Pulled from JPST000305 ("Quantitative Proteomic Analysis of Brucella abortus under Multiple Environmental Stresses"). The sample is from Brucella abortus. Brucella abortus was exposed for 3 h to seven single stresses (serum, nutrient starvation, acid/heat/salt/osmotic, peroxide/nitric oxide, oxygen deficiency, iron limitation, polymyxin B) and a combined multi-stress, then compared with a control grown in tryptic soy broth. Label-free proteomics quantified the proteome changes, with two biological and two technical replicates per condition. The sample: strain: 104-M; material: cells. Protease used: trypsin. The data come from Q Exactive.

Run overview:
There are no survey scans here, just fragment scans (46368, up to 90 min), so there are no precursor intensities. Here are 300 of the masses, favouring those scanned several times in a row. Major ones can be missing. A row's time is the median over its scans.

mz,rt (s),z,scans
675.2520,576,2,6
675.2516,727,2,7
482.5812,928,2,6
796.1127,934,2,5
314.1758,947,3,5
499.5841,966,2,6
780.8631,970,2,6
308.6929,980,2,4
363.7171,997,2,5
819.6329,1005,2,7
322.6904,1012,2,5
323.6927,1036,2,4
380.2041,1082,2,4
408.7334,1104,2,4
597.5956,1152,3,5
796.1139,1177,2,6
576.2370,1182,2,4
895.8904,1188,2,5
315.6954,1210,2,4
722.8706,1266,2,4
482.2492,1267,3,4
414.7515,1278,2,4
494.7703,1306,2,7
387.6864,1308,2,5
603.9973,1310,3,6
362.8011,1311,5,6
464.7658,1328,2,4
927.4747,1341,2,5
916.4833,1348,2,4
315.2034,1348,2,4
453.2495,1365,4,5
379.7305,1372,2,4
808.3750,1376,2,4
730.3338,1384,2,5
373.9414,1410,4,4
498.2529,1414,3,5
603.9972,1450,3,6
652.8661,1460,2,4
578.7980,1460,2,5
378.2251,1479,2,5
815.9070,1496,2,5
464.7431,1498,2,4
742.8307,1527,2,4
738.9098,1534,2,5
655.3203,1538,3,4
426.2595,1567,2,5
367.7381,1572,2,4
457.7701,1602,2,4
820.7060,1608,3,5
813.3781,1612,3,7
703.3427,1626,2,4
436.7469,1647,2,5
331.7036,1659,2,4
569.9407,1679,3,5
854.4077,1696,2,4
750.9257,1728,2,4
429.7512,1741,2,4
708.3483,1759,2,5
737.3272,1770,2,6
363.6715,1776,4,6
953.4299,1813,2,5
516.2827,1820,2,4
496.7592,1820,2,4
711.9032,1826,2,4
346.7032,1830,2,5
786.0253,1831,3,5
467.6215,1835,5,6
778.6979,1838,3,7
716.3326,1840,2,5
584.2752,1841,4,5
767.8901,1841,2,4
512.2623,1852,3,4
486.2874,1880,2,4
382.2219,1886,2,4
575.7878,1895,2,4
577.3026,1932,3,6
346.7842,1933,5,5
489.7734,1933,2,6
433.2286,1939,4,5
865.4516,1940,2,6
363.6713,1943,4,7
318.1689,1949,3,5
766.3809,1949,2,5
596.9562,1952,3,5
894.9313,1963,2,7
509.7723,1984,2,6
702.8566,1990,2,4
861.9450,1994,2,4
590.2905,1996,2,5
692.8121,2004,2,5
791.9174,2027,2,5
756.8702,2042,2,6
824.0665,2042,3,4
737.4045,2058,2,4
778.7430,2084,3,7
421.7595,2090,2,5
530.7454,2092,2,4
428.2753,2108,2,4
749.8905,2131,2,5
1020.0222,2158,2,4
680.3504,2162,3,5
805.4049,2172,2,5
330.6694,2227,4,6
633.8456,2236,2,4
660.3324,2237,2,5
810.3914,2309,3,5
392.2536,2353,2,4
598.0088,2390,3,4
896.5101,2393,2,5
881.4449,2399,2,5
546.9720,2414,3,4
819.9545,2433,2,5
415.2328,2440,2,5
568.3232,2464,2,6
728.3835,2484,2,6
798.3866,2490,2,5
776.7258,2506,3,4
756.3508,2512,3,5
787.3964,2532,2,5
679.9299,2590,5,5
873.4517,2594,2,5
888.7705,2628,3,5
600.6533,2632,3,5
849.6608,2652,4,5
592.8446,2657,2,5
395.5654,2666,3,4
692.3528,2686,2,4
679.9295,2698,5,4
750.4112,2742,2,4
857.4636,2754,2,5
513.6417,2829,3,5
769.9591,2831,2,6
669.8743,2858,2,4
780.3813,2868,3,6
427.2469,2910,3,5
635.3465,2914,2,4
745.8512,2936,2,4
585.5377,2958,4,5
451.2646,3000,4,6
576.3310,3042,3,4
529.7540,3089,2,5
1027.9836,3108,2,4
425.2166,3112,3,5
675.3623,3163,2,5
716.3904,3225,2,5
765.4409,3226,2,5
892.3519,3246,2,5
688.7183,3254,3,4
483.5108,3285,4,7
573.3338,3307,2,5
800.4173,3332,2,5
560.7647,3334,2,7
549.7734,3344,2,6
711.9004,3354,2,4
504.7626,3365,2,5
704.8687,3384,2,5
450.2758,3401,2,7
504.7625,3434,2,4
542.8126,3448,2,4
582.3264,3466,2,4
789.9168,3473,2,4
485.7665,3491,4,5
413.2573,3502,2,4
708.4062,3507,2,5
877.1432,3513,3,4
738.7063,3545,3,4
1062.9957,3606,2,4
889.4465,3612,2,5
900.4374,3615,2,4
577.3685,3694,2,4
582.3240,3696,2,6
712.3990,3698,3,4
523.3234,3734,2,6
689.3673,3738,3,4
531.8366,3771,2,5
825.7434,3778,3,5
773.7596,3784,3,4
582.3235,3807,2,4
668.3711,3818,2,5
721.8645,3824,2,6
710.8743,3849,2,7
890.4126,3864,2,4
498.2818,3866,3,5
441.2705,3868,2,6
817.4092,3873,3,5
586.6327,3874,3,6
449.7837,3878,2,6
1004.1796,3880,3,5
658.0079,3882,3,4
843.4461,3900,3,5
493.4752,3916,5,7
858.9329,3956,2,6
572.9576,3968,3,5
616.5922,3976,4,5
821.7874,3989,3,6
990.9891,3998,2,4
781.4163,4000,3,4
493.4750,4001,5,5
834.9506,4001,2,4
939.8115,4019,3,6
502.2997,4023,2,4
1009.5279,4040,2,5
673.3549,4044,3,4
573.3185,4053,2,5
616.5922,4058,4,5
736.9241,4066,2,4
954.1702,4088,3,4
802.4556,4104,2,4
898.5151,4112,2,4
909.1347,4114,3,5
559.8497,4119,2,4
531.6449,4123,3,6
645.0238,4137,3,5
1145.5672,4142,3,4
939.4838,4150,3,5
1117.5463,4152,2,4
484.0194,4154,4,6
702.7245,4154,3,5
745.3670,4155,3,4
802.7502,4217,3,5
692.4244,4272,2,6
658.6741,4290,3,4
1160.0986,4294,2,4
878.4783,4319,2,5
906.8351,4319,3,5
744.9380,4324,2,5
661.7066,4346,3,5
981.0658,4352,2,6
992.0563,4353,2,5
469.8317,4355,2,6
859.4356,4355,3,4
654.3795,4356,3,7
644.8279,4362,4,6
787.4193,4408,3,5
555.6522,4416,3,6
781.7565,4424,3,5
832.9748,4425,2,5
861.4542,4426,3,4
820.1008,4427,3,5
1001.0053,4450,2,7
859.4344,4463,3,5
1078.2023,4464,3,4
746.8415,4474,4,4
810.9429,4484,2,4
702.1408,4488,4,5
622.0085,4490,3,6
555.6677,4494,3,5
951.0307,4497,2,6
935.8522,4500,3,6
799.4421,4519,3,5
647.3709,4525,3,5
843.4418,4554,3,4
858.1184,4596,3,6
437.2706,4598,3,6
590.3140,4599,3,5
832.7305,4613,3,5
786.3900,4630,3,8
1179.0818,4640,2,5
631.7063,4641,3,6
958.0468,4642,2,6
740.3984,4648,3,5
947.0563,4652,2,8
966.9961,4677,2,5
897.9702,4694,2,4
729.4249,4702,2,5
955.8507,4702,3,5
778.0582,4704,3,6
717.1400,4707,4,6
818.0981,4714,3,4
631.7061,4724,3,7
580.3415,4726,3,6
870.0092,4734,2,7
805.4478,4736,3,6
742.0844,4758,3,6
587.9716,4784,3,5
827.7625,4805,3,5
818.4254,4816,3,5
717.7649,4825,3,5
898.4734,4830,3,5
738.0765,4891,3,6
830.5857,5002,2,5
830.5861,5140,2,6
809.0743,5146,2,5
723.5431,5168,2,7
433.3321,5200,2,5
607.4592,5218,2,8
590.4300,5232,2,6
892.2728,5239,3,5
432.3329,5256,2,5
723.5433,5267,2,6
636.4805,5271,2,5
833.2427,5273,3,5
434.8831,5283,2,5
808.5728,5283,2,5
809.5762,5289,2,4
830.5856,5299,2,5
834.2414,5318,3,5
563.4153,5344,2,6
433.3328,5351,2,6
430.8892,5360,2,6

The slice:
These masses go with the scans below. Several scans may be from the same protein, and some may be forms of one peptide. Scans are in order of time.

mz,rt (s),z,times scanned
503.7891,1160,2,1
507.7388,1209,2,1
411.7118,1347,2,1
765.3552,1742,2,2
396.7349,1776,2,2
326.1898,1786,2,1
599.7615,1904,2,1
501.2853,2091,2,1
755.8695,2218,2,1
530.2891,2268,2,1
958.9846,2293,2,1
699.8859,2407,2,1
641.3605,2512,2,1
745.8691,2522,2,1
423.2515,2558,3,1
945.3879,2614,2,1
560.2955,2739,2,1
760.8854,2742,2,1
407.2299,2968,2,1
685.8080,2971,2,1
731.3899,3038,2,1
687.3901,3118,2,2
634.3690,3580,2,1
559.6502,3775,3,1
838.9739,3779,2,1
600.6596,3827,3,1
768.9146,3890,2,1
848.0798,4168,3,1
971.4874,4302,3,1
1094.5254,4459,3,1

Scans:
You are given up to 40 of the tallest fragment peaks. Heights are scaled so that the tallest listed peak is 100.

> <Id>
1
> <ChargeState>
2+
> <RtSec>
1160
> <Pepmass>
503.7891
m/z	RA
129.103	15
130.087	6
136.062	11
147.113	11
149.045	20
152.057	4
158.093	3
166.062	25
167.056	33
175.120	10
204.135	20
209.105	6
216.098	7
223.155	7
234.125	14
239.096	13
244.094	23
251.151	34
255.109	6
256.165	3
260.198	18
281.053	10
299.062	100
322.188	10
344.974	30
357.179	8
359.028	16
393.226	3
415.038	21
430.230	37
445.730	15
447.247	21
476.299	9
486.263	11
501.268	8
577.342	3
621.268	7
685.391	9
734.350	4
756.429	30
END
Assignments: 129.103 [y1-18]; 130.087 [y1-17]; 147.113 [y1]; 204.135 [y2]; 223.155 [a2]; 251.151 [b2]; 256.165 [internal AAL]; 322.188 [b3]; 393.226 [b4]; 430.230 [y4]; 447.247 [y9^2]; 501.268 [y5]; 577.342 [b6]; 685.391 [y7]; 756.429 [y8]
Ranked matches:
- IHAALAPEGK - confident

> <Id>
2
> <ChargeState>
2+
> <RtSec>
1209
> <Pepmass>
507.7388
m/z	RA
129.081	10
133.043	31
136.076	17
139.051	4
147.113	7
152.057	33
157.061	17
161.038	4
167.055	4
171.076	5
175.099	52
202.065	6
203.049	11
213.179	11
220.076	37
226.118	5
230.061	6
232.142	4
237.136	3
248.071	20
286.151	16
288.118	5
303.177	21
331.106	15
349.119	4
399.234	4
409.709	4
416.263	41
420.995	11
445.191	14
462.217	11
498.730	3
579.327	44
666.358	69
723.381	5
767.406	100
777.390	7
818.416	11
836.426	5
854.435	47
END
Assignments: 133.043 [a1]; 136.076 [Y immonium]; 220.076 [a2]; 230.061 [b2-18]; 248.071 [b2]; 286.151 [y2-17]; 303.177 [y2]; 331.106 [b3-18]; 349.119 [b3]; 399.234 [y3-17]; 416.263 [y3]; 498.730 [precursor-18^2]; 579.327 [y4]; 666.358 [y5]; 767.406 [y6]; 836.426 [y7-18]; 854.435 [y7]
Ranked matches:
- C[Carbamidomethyl]STSYIQR - confident

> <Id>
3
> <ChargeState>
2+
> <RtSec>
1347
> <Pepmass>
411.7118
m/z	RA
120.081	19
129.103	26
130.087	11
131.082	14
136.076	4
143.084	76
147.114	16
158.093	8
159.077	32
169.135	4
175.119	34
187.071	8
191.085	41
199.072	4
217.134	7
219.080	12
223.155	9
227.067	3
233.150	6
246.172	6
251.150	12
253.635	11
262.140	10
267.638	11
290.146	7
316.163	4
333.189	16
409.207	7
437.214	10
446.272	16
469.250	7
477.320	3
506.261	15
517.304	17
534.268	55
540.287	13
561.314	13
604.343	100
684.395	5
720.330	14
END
Assignments: 158.093 [y1-17]; 175.119 [y1]; 191.085 [a2]; 219.080 [b2]; 316.163 [y3-17]; 333.189 [y3]; 446.272 [y4]; 604.343 [y6]
Ranked matches:
- SMSALSAR - confident

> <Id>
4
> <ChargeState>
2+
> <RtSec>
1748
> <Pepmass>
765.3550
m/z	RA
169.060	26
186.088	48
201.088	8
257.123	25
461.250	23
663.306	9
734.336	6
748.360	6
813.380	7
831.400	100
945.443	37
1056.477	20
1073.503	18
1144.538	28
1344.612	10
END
Assignments: 169.060 [b2-17]; 186.088 [b2]; 201.088 [internal AE]; 257.123 [b3]; 461.250 [y4]; 663.306 [y6]; 734.336 [y7]; 813.380 [y8-18]; 831.400 [y8]; 945.443 [y9]; 1056.477 [y10-17]; 1073.503 [y10]; 1144.538 [y11]; 1344.612 [y13]
Ranked matches:
- GQAEAQNPASDGAWK - confident

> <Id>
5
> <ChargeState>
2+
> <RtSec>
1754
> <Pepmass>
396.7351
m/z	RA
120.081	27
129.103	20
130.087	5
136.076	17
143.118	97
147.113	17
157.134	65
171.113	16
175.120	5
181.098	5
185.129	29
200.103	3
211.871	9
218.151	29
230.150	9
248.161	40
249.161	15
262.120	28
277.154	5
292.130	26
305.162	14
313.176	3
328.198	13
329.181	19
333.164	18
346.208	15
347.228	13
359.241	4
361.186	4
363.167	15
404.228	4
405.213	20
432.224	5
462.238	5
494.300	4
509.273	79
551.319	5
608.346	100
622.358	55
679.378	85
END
Assignments: 120.081 [F immonium]; 129.103 [y1-18]; 130.087 [y1-17]; 147.113 [y1]; 157.134 [a2]; 185.129 [b2]; 230.150 [y2-18]; 248.161 [y2]; 262.120 [internal GGF]; 347.228 [y3]; 361.186 [internal GGFV]; 405.213 [internal GFVT]; 494.300 [y4]; 551.319 [y5]; 608.346 [y6]; 679.378 [y7]
Ranked matches:
- LAGGFVTK - confident

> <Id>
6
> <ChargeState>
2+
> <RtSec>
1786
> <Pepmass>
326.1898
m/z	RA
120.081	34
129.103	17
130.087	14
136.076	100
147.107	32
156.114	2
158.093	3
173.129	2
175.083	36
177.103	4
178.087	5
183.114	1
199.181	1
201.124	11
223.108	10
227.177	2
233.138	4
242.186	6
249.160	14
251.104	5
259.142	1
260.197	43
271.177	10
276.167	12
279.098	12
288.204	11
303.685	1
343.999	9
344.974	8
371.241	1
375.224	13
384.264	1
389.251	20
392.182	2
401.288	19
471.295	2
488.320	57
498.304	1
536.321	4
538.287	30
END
Assignments: no ion series assigned
Ranked matches: unassigned

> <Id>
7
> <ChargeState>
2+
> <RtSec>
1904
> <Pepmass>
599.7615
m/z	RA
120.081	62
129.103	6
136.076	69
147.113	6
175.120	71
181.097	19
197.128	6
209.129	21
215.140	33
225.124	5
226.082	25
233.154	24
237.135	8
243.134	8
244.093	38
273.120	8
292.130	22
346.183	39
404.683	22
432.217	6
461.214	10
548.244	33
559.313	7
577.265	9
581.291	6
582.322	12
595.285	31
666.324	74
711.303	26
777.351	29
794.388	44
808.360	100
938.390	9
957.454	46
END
Assignments: 120.081 [F immonium]; 136.076 [Y immonium]; 175.120 [y1]; 226.082 [b2-18]; 244.093 [b2]; 346.183 [y3]; 404.683 [y7^2]; 461.214 [y4]; 548.244 [y5]; 711.303 [y6]; 808.360 [y7]
Ranked matches:
- ENFPYSN[Deamidated]GNR - probable

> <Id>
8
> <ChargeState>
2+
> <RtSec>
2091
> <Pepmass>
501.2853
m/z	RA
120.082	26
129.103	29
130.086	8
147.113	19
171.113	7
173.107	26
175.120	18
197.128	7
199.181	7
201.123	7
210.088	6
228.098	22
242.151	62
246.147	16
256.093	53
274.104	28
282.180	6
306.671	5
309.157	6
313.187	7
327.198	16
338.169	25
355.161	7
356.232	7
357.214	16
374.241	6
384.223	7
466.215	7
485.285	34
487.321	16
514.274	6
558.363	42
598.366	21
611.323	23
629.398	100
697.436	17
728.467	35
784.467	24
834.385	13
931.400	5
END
Assignments: 129.103 [y1-18]; 130.086 [y1-17]; 147.113 [y1]; 171.113 [internal VA]; 201.123 [internal TV]; 242.151 [internal LQ]; 256.093 [b3-18]; 274.104 [b3]; 313.187 [internal ALQ]; 355.161 [b4-18]; 356.232 [y3-18]; 357.214 [y3-17]; 374.241 [y3]; 384.223 [internal AALQ]; 487.321 [y4]; 558.363 [y5]; 629.398 [y6]; 728.467 [y7]
Ranked matches:
- DGTVAALQVK - confident

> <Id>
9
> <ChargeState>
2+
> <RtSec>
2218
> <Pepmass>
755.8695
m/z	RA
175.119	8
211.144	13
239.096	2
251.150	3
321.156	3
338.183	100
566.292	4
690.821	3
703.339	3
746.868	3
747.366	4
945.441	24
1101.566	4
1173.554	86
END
Assignments: no ion series assigned
Ranked matches: unidentified

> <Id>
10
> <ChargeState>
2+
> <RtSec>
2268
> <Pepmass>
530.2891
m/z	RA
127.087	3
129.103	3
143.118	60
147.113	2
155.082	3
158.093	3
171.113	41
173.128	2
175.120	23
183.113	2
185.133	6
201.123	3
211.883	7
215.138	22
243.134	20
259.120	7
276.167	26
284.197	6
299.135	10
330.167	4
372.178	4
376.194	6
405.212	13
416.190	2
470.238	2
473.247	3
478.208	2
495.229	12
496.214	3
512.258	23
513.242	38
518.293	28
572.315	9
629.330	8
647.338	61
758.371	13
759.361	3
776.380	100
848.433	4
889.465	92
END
Assignments: 143.118 [a2]; 158.093 [y1-17]; 171.113 [b2]; 175.120 [y1]; 215.138 [internal IE-28]; 243.134 [internal IE]; 276.167 [y2]; 284.197 [b3]; 372.178 [internal IEE]; 405.212 [y3]; 518.293 [y4]; 629.330 [y5-18]; 647.338 [y5]; 758.371 [y6-18]; 759.361 [y6-17]; 776.380 [y6]; 889.465 [y7]
Ranked matches:
- AVIEEIETR - confident

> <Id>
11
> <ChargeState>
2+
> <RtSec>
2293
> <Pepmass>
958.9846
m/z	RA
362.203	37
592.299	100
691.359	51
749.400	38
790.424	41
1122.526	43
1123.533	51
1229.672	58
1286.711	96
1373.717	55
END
Assignments: 362.203 [y4]; 592.299 [y6]; 691.359 [y7]; 790.424 [y8]; 1229.672 [y12]; 1286.711 [y13]; 1373.717 [y14]
Ranked matches:
- LSNNDSGPQTIVVTEGASK - probable

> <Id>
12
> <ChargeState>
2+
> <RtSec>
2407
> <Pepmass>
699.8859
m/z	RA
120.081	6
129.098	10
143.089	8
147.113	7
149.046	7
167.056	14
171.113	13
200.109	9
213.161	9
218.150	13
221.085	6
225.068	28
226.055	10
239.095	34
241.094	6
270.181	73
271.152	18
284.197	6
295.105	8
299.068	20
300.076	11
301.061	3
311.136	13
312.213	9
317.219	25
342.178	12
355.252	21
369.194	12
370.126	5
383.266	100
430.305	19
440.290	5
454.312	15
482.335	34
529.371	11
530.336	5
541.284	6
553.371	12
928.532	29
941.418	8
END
Assignments: 147.113 [y1]; 342.178 [b4]; 530.336 [y5]; 928.532 [y9]
Ranked matches:
- AAQAQPMAVAALQK as its M+1 isotope - likely

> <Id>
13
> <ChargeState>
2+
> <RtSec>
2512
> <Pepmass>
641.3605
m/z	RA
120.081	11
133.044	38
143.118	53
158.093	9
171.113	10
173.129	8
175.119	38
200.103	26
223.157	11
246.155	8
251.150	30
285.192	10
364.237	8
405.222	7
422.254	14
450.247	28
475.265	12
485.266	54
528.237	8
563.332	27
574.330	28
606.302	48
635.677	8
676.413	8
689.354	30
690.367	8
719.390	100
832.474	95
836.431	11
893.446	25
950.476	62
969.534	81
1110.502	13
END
Assignments: 143.118 [internal GI-28]; 158.093 [y1-17]; 171.113 [internal GI]; 175.119 [y1]; 200.103 [b3]; 223.157 [internal IH-28]; 251.150 [internal IH]; 364.237 [internal IHL]; 422.254 [a5]; 450.247 [b5]; 475.265 [y4]; 485.266 [y8^2]; 563.332 [b6]; 606.302 [y5]; 676.413 [b7]; 719.390 [y6]; 832.474 [y7]; 969.534 [y8]
Ranked matches:
- AAGIHLIMATQR - confident

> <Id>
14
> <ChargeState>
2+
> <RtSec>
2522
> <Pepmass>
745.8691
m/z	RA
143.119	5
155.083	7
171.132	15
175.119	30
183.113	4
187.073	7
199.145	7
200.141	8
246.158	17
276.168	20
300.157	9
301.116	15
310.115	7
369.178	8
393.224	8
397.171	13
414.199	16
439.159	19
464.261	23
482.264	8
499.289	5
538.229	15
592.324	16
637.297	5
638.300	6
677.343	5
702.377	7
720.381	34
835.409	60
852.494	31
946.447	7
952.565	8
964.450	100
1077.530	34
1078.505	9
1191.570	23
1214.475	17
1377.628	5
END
Assignments: 143.119 [a2]; 175.119 [y1]; 187.073 [internal GE]; 246.158 [y2]; 300.157 [b3]; 301.116 [internal GEN]; 393.224 [y3]; 397.171 [b4-17]; 414.199 [b4]; 464.261 [y4]; 592.324 [y5]; 720.381 [y6]; 835.409 [y7]; 946.447 [y8-18]; 964.450 [y8]; 1077.530 [y9]; 1191.570 [y10]; 1377.628 [y12]
Ranked matches:
- LGENLEDQQAFAR - confident

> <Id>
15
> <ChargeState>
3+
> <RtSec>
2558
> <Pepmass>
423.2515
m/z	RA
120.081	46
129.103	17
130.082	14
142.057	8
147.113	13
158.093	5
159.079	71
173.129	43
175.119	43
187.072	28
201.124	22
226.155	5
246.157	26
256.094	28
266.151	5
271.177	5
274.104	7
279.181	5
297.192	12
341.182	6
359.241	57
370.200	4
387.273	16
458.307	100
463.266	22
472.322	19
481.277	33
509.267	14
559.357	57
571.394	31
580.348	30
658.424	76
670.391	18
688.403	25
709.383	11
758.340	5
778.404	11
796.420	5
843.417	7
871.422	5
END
Assignments: 158.093 [y1-17]; 173.129 [internal SI-28]; 175.119 [y1]; 201.124 [internal SI]; 226.155 [b2]; 246.157 [y2]; 266.151 [internal PAP]; 271.177 [y5-18^2]; 279.181 [b3-18]; 297.192 [b3]; 359.241 [y3]; 463.266 [b5-18]; 472.322 [y4]; 481.277 [b5]; 559.357 [y5]; 580.348 [b6]; 670.391 [y6-18]; 688.403 [y6]; 709.383 [b7]; 778.404 [b8-18]; 796.420 [b8]
Ranked matches:
- KPAPSVESILAR - confident

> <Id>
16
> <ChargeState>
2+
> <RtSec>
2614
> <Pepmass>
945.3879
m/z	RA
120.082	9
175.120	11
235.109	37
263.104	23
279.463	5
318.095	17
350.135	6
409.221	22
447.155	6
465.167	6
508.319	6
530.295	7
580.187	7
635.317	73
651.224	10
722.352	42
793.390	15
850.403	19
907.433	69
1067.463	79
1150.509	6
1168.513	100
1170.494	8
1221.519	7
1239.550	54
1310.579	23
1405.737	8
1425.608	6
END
Assignments: 120.082 [F immonium]; 175.120 [y1]; 235.109 [a2]; 263.104 [b2]; 318.095 [internal SDD]; 350.135 [b3]; 409.221 [y3]; 447.155 [b4-18]; 465.167 [b4]; 580.187 [b5]; 635.317 [y5]; 651.224 [b6]; 722.352 [y6]; 793.390 [y7]; 850.403 [y8]; 907.433 [y9]; 1067.463 [y10]; 1150.509 [y11-18]; 1168.513 [y11]; 1221.519 [y12-18]; 1239.550 [y12]; 1310.579 [y13]; 1425.608 [y14]
Ranked matches:
- DFSDDAATC[Carbamidomethyl]GGASPESFR - confident

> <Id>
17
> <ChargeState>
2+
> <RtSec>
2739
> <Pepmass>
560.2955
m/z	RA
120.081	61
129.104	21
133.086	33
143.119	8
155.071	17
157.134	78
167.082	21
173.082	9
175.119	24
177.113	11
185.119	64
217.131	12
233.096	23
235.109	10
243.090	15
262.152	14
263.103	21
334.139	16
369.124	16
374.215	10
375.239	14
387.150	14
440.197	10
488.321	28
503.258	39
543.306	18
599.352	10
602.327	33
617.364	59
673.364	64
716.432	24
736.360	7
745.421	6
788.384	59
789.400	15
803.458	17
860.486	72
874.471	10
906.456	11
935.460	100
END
Assignments: 120.081 [F immonium]; 157.134 [a2]; 175.119 [y1]; 235.109 [internal FD-28]; 263.103 [internal FD]; 334.139 [internal FDA]; 374.215 [y3]; 503.258 [y4]; 602.327 [y5]; 673.364 [y6]; 788.384 [y7]; 935.460 [y8]
Ranked matches:
- AIFDAVEQAR - confident
Another precursor seems to contribute: EMGSVELLSR (2+), giving 262.152 [y2]; 375.239 [y3]; 488.321 [y4]; 617.364 [y5]; 716.432 [y6]; 860.486 [y8]

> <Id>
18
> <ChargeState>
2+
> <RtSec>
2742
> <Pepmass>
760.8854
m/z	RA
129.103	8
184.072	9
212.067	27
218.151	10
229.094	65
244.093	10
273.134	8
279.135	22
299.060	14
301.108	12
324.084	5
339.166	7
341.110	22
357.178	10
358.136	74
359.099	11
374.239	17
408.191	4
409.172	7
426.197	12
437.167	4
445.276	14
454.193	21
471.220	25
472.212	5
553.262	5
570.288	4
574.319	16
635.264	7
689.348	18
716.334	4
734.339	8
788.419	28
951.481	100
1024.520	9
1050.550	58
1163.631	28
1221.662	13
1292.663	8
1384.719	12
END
Assignments: 129.103 [y1-18]; 212.067 [b2-17]; 218.151 [y2]; 229.094 [b2]; 244.093 [internal NE]; 339.166 [internal NEL-18]; 341.110 [b3-17]; 357.178 [internal NEL]; 358.136 [b3]; 374.239 [y4]; 445.276 [y5]; 454.193 [b4-17]; 471.220 [b4]; 553.262 [b5-17]; 570.288 [b5]; 574.319 [y6]; 689.348 [y7]; 716.334 [b6-17]; 788.419 [y8]; 951.481 [y9]; 1050.550 [y10]; 1163.631 [y11]; 1292.663 [y12]
Ranked matches:
- NNELVYVDEAGVAK - confident

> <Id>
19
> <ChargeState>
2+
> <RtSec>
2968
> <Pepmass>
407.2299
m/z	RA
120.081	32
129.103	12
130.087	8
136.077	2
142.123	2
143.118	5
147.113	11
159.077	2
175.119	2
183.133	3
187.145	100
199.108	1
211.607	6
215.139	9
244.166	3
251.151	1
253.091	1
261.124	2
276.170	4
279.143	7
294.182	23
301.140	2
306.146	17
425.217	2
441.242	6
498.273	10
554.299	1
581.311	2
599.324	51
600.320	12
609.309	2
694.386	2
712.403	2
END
Assignments: 120.081 [F immonium]; 129.103 [y1-18]; 130.087 [y1-17]; 147.113 [y1]; 159.077 [internal TG]; 187.145 [a2]; 215.139 [b2]; 276.170 [y2-18]; 294.182 [y2]; 306.146 [internal TGF]; 498.273 [y4]; 581.311 [y5-18]; 599.324 [y5]; 694.386 [y6-18]; 712.403 [y6]
Ranked matches:
- TLTGFFK - confident

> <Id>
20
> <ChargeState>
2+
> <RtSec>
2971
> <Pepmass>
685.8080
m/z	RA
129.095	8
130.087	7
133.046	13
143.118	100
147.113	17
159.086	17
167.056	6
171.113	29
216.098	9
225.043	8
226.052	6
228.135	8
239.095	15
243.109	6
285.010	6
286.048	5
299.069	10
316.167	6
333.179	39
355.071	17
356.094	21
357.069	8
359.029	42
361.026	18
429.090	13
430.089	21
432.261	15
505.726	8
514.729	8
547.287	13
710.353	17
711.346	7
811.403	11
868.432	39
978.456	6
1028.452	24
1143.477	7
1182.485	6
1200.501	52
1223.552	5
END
Assignments: 130.087 [y1-17]; 143.118 [a2]; 147.113 [y1]; 171.113 [b2]; 228.135 [b3]; 316.167 [y2-17]; 432.261 [y3]; 505.726 [y8-18^2]; 514.729 [y8^2]; 547.287 [y4]; 710.353 [y5]; 811.403 [y6]; 1028.452 [y8]; 1143.477 [y9]; 1182.485 [y10-18]; 1200.501 [y10]
Ranked matches:
- GIGDC[Carbamidomethyl]GTYDVWK - confident

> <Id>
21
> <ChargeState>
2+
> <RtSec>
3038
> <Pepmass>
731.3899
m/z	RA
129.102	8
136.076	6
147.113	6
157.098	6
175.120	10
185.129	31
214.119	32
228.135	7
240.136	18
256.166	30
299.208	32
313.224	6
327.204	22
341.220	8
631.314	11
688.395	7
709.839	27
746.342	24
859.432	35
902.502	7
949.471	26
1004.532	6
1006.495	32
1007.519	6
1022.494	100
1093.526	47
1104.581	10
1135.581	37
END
Assignments: 129.102 [a2]; 136.076 [Y immonium]; 157.098 [b2]; 175.120 [y1]; 214.119 [b3]; 228.135 [internal GGL]; 299.208 [a4]; 327.204 [b4]; 341.220 [internal GGLI]; 631.314 [y5]; 746.342 [y6]; 859.432 [y7]; 1022.494 [y8]; 1135.581 [y9]
Ranked matches:
- VGGLIYLDEQQAR - confident

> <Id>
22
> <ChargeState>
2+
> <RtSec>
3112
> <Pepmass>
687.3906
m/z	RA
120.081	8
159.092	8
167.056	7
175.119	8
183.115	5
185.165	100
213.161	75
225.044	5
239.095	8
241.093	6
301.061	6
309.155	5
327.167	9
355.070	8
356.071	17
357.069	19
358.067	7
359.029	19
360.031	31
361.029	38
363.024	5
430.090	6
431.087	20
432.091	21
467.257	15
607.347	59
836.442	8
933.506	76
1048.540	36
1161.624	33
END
Assignments: 185.165 [a2]; 213.161 [b2]; 309.155 [internal PTQ-18]; 327.167 [internal PTQ]; 467.257 [y8^2]; 607.347 [y5]; 933.506 [y8]; 1048.540 [y9]; 1161.624 [y10]
Ranked matches:
- IVIDPTQPLSYK - probable

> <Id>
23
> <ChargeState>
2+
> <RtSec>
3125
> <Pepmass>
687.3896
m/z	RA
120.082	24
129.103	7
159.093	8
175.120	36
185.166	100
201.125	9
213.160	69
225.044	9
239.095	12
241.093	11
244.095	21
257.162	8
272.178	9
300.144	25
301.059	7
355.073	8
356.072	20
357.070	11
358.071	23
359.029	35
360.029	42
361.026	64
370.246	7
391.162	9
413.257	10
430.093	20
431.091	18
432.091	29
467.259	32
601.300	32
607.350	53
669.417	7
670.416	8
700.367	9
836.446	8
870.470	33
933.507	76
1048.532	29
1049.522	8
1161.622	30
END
The same precursor as scan 22 and at about the same time. Recurring here: that scan's b2, y5, y8, y8^2, y9 and y10.
Assignments: 129.103 [y1-18]; 185.166 [a2]; 201.125 [internal LS]; 213.160 [b2]; 467.259 [y8^2]; 607.350 [y5]; 836.446 [y7]; 933.507 [y8]; 1048.532 [y9]; 1161.622 [y10]
Ranked matches:
- IVIDPTQPLSYK - probable

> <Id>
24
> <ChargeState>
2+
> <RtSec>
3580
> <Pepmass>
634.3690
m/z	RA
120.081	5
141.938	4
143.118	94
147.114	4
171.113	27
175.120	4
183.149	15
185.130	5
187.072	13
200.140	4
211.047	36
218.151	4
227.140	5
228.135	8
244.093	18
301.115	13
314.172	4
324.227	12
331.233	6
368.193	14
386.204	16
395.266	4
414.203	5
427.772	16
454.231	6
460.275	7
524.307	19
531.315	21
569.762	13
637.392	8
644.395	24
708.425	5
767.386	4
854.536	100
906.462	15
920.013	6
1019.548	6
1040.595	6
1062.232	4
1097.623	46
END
Assignments: 143.118 [a2]; 147.114 [y1]; 171.113 [b2]; 185.130 [internal IA]; 187.072 [internal GE]; 200.140 [a3]; 218.151 [y2]; 228.135 [b3]; 244.093 [internal GGE]; 314.172 [internal IAE]; 324.227 [internal PII]; 331.233 [y3]; 386.204 [a5]; 395.266 [internal PIIA]; 414.203 [b5]; 427.772 [y8^2]; 460.275 [y4]; 524.307 [internal PIIAE]; 531.315 [y5]; 637.392 [internal PIIAEL]; 644.395 [y6]; 854.536 [y8]; 1040.595 [y10]; 1097.623 [y11]
Ranked matches:
- GIGGEPIIAELAK - confident

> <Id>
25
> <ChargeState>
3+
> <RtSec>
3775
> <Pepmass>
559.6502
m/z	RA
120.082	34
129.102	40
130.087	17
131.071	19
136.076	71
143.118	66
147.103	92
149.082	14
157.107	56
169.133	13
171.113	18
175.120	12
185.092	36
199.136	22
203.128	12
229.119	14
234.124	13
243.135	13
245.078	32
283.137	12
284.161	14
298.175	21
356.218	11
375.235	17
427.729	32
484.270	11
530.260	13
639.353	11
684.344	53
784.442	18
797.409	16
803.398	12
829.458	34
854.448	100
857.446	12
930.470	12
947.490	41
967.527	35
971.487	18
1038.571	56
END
Assignments: 157.107 [y1-18]; 175.120 [y1]; 185.092 [b2]; 284.161 [b3]; 356.218 [internal ELI]; 375.235 [y3]; 427.729 [y8^2]; 484.270 [y9^2]; 684.344 [y6]; 854.448 [y8]; 967.527 [y9]; 1038.571 [y10]
Ranked matches:
- SPVELIAIGIGHDVTR - confident

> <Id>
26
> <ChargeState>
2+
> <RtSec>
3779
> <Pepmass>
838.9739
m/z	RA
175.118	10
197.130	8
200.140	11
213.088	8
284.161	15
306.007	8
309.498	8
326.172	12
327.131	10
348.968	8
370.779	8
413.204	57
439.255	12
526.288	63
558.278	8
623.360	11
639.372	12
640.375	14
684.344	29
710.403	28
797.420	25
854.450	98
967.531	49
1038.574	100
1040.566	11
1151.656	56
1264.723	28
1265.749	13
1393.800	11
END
Same neutral mass as scan 25, at another charge and at about the same time. Shared peaks include that scan's b3, y1, y6, y8, y9 and y10.
Assignments: 175.118 [y1]; 197.130 [internal PV]; 284.161 [b3]; 326.172 [internal PVE]; 413.204 [b4]; 439.255 [internal PVEL]; 526.288 [b5]; 639.372 [b6]; 684.344 [y6]; 710.403 [b7]; 797.420 [y7]; 854.450 [y8]; 967.531 [y9]; 1038.574 [y10]; 1151.656 [y11]
Ranked matches:
- SPVELIAIGIGHDVTR - confident

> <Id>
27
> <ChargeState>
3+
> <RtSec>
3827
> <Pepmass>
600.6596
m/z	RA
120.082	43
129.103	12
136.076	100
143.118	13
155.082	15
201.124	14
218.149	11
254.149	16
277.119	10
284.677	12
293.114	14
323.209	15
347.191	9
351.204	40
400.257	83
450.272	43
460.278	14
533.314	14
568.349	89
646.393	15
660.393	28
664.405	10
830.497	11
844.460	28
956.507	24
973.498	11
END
Assignments: 120.082 [F immonium]; 129.103 [y1-18]; 136.076 [Y immonium]; 155.082 [b2]; 201.124 [internal VT]; 254.149 [internal GPV]; 277.119 [internal EF]; 284.677 [y6^2]; 293.114 [internal YE]; 323.209 [a4]; 351.204 [b4]; 400.257 [y4]; 450.272 [b5]; 533.314 [b6-18]; 568.349 [y6]; 646.393 [b7-18]; 664.405 [b7]; 844.460 [y8]; 956.507 [b9]; 973.498 [y9]
Ranked matches:
- PGPVVTLYEFEPAPGVK - confident

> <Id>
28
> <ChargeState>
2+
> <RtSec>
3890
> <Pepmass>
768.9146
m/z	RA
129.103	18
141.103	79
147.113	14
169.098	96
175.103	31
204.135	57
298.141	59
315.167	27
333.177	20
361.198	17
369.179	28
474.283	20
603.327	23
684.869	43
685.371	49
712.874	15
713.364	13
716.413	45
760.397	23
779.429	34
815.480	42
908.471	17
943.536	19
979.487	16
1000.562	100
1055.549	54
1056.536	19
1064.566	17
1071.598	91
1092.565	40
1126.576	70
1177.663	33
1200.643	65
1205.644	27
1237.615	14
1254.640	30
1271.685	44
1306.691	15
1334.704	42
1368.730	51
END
Assignments: 141.103 [a2]; 169.098 [b2]; 298.141 [internal PAE]; 361.198 [y2]; 369.179 [internal APAE]; 474.283 [y3]; 603.327 [y4]; 684.869 [y12^2]; 685.371 [y12^2 M+1]; 716.413 [y5]; 760.397 [precursor-17^2]; 815.480 [y6]; 943.536 [y7]; 1000.562 [y8]; 1071.598 [y9]; 1200.643 [y10]; 1254.640 [y11-17]; 1271.685 [y11]; 1368.730 [y12]
Ranked matches:
- PAPAEAGQVLELWR - confident

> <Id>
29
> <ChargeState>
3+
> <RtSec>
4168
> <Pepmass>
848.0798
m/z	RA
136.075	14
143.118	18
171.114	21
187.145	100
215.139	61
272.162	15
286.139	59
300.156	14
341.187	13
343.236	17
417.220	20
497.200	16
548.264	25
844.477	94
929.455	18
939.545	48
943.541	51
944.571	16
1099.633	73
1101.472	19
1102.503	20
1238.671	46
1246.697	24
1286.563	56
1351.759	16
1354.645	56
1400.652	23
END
Assignments: 187.145 [a2]; 215.139 [b2]; 300.156 [internal LGE]; 417.220 [y5]; 548.264 [y6]; 929.455 [y9]; 1101.472 [y11]; 1286.563 [y13]
Ranked matches:
- TILGEMGAEQLLGQGDMLHMAGGGR - probable

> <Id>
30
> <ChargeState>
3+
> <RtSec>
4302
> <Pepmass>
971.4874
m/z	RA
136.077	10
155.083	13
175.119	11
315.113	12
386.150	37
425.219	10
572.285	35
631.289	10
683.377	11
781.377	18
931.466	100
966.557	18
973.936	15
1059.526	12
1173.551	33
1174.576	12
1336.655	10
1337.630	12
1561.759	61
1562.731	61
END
Assignments: 136.077 [Y immonium]; 155.083 [internal PG]; 175.119 [y1]; 315.113 [internal PC[Carbamidomethyl]G]; 386.150 [internal PC[Carbamidomethyl]GA]; 425.219 [y3]; 572.285 [y4]; 781.377 [y13^2]; 931.466 [y7]; 966.557 [b10]; 973.936 [y17^2]; 1059.526 [y8]; 1173.551 [y9]; 1336.655 [y10]; 1561.759 [y13]
Ranked matches:
- IADGLNLVGLPC[Carbamidomethyl]GAPGAYNQPYVFYSR - probable

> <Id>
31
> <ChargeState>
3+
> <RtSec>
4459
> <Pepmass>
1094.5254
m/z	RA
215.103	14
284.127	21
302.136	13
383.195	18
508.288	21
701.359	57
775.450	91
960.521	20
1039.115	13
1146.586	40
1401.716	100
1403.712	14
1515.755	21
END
Assignments: 215.103 [b2]; 284.127 [b3-18]; 302.136 [b3]; 383.195 [b4-18]; 508.288 [y4]; 701.359 [y14^2]; 775.450 [y7]; 960.521 [y9]; 1146.586 [y11]; 1401.716 [y14]; 1515.755 [y15]
Ranked matches:
- DVSVLC[Carbamidomethyl]DFAANC[Carbamidomethyl]TLSLNPGTGENAPGIGLYR - probable

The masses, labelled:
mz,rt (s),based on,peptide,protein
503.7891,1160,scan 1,IHAALAPEGK,Cobaltochelatase subunit CobT (Q57AN6)
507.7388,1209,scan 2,C[Carbamidomethyl]STSYIQR,"Hypothetical FtsK, cell division protein (Q577T3)"
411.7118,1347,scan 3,SMSALSAR,"Hypothetical FtsK, cell division protein (Q577T3)"
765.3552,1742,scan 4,GQAEAQNPASDGAWK,"Hypothetical FtsK, cell division protein (Q577T3)"
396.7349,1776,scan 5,LAGGFVTK,DUF1176 domain-containing protein (Q57C08)
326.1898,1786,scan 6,unassigned,-
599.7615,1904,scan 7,ENFPYSN[Deamidated]GNR,"Hypothetical FtsK, cell division protein (Q577T3)"
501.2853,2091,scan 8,DGTVAALQVK,DUF1176 domain-containing protein (Q57C08)
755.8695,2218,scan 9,unassigned,-
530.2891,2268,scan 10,AVIEEIETR,Cobaltochelatase subunit CobT (Q57AN6)
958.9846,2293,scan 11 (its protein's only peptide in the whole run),LSNNDSGPQTIVVTEGASK,Uncharacterized protein (Q57CH9) (rests on one peptide)
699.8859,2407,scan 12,AAQAQPMAVAALQK as its M+1 isotope (uncertain),"Hypothetical FtsK, cell division protein (Q577T3), if the peptide is right"
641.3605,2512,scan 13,AAGIHLIMATQR,"Hypothetical FtsK, cell division protein (Q577T3)"
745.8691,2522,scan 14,LGENLEDQQAFAR,Cobaltochelatase subunit CobT (Q57AN6)
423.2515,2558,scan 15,KPAPSVESILAR,"Hypothetical FtsK, cell division protein (Q577T3)"
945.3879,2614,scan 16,DFSDDAATC[Carbamidomethyl]GGASPESFR,DUF1176 domain-containing protein (Q57C08)
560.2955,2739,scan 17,AIFDAVEQAR,Cobaltochelatase subunit CobT (Q57AN6)
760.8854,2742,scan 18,NNELVYVDEAGVAK,DUF1176 domain-containing protein (Q57C08)
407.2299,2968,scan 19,TLTGFFK,DUF1176 domain-containing protein (Q57C08)
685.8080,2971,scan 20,GIGDC[Carbamidomethyl]GTYDVWK,DUF1176 domain-containing protein (Q57C08)
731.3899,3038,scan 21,VGGLIYLDEQQAR,DUF1176 domain-containing protein (Q57C08)
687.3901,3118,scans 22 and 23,IVIDPTQPLSYK,Cobaltochelatase subunit CobT (Q57AN6)
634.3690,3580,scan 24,GIGGEPIIAELAK,"Hypothetical FtsK, cell division protein (Q577T3)"
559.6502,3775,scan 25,SPVELIAIGIGHDVTR,Cobaltochelatase subunit CobT (Q57AN6)
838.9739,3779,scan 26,SPVELIAIGIGHDVTR,Cobaltochelatase subunit CobT (Q57AN6)
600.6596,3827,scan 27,PGPVVTLYEFEPAPGVK,"Hypothetical FtsK, cell division protein (Q577T3)"
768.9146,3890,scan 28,PAPAEAGQVLELWR,Cobaltochelatase subunit CobT (Q57AN6)
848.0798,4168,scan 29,TILGEMGAEQLLGQGDMLHMAGGGR,"Hypothetical FtsK, cell division protein (Q577T3)"
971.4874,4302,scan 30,IADGLNLVGLPC[Carbamidomethyl]GAPGAYNQPYVFYSR,DUF1176 domain-containing protein (Q57C08)
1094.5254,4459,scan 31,DVSVLC[Carbamidomethyl]DFAANC[Carbamidomethyl]TLSLNPGTGENAPGIGLYR,DUF1176 domain-containing protein (Q57C08)

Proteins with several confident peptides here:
- Scans 1, 10, 14, 17, 22, 23, 25, 26 and 28: 7 peptides of Cobaltochelatase subunit CobT (BruAb1_1996, Q57AN6). These scans cover residues 89-98, 102-111, 167-180, 194-206, 390-401 and 565-589 of its 633 residues.
- Scans 2, 3, 4, 7, 13, 15, 24, 27 and 29: 9 peptides of Hypothetical FtsK, cell division protein (BruAb2_0694, Q577T3). These scans cover residues 6-15, 27-41, 191-202, 366-382, 396-403, 450-462, 632-643, 673-697 and 773-780 of its 819 residues. Scan 12 may belong here too.
- Scans 5, 8, 16, 18, 19, 20, 21, 30 and 31: 9 peptides of DUF1176 domain-containing protein (BruAb1_1498, Q57C08). These scans cover residues 25-55, 100-113, 141-163, 190-242, 277-283 and 286-297 of its 339 residues.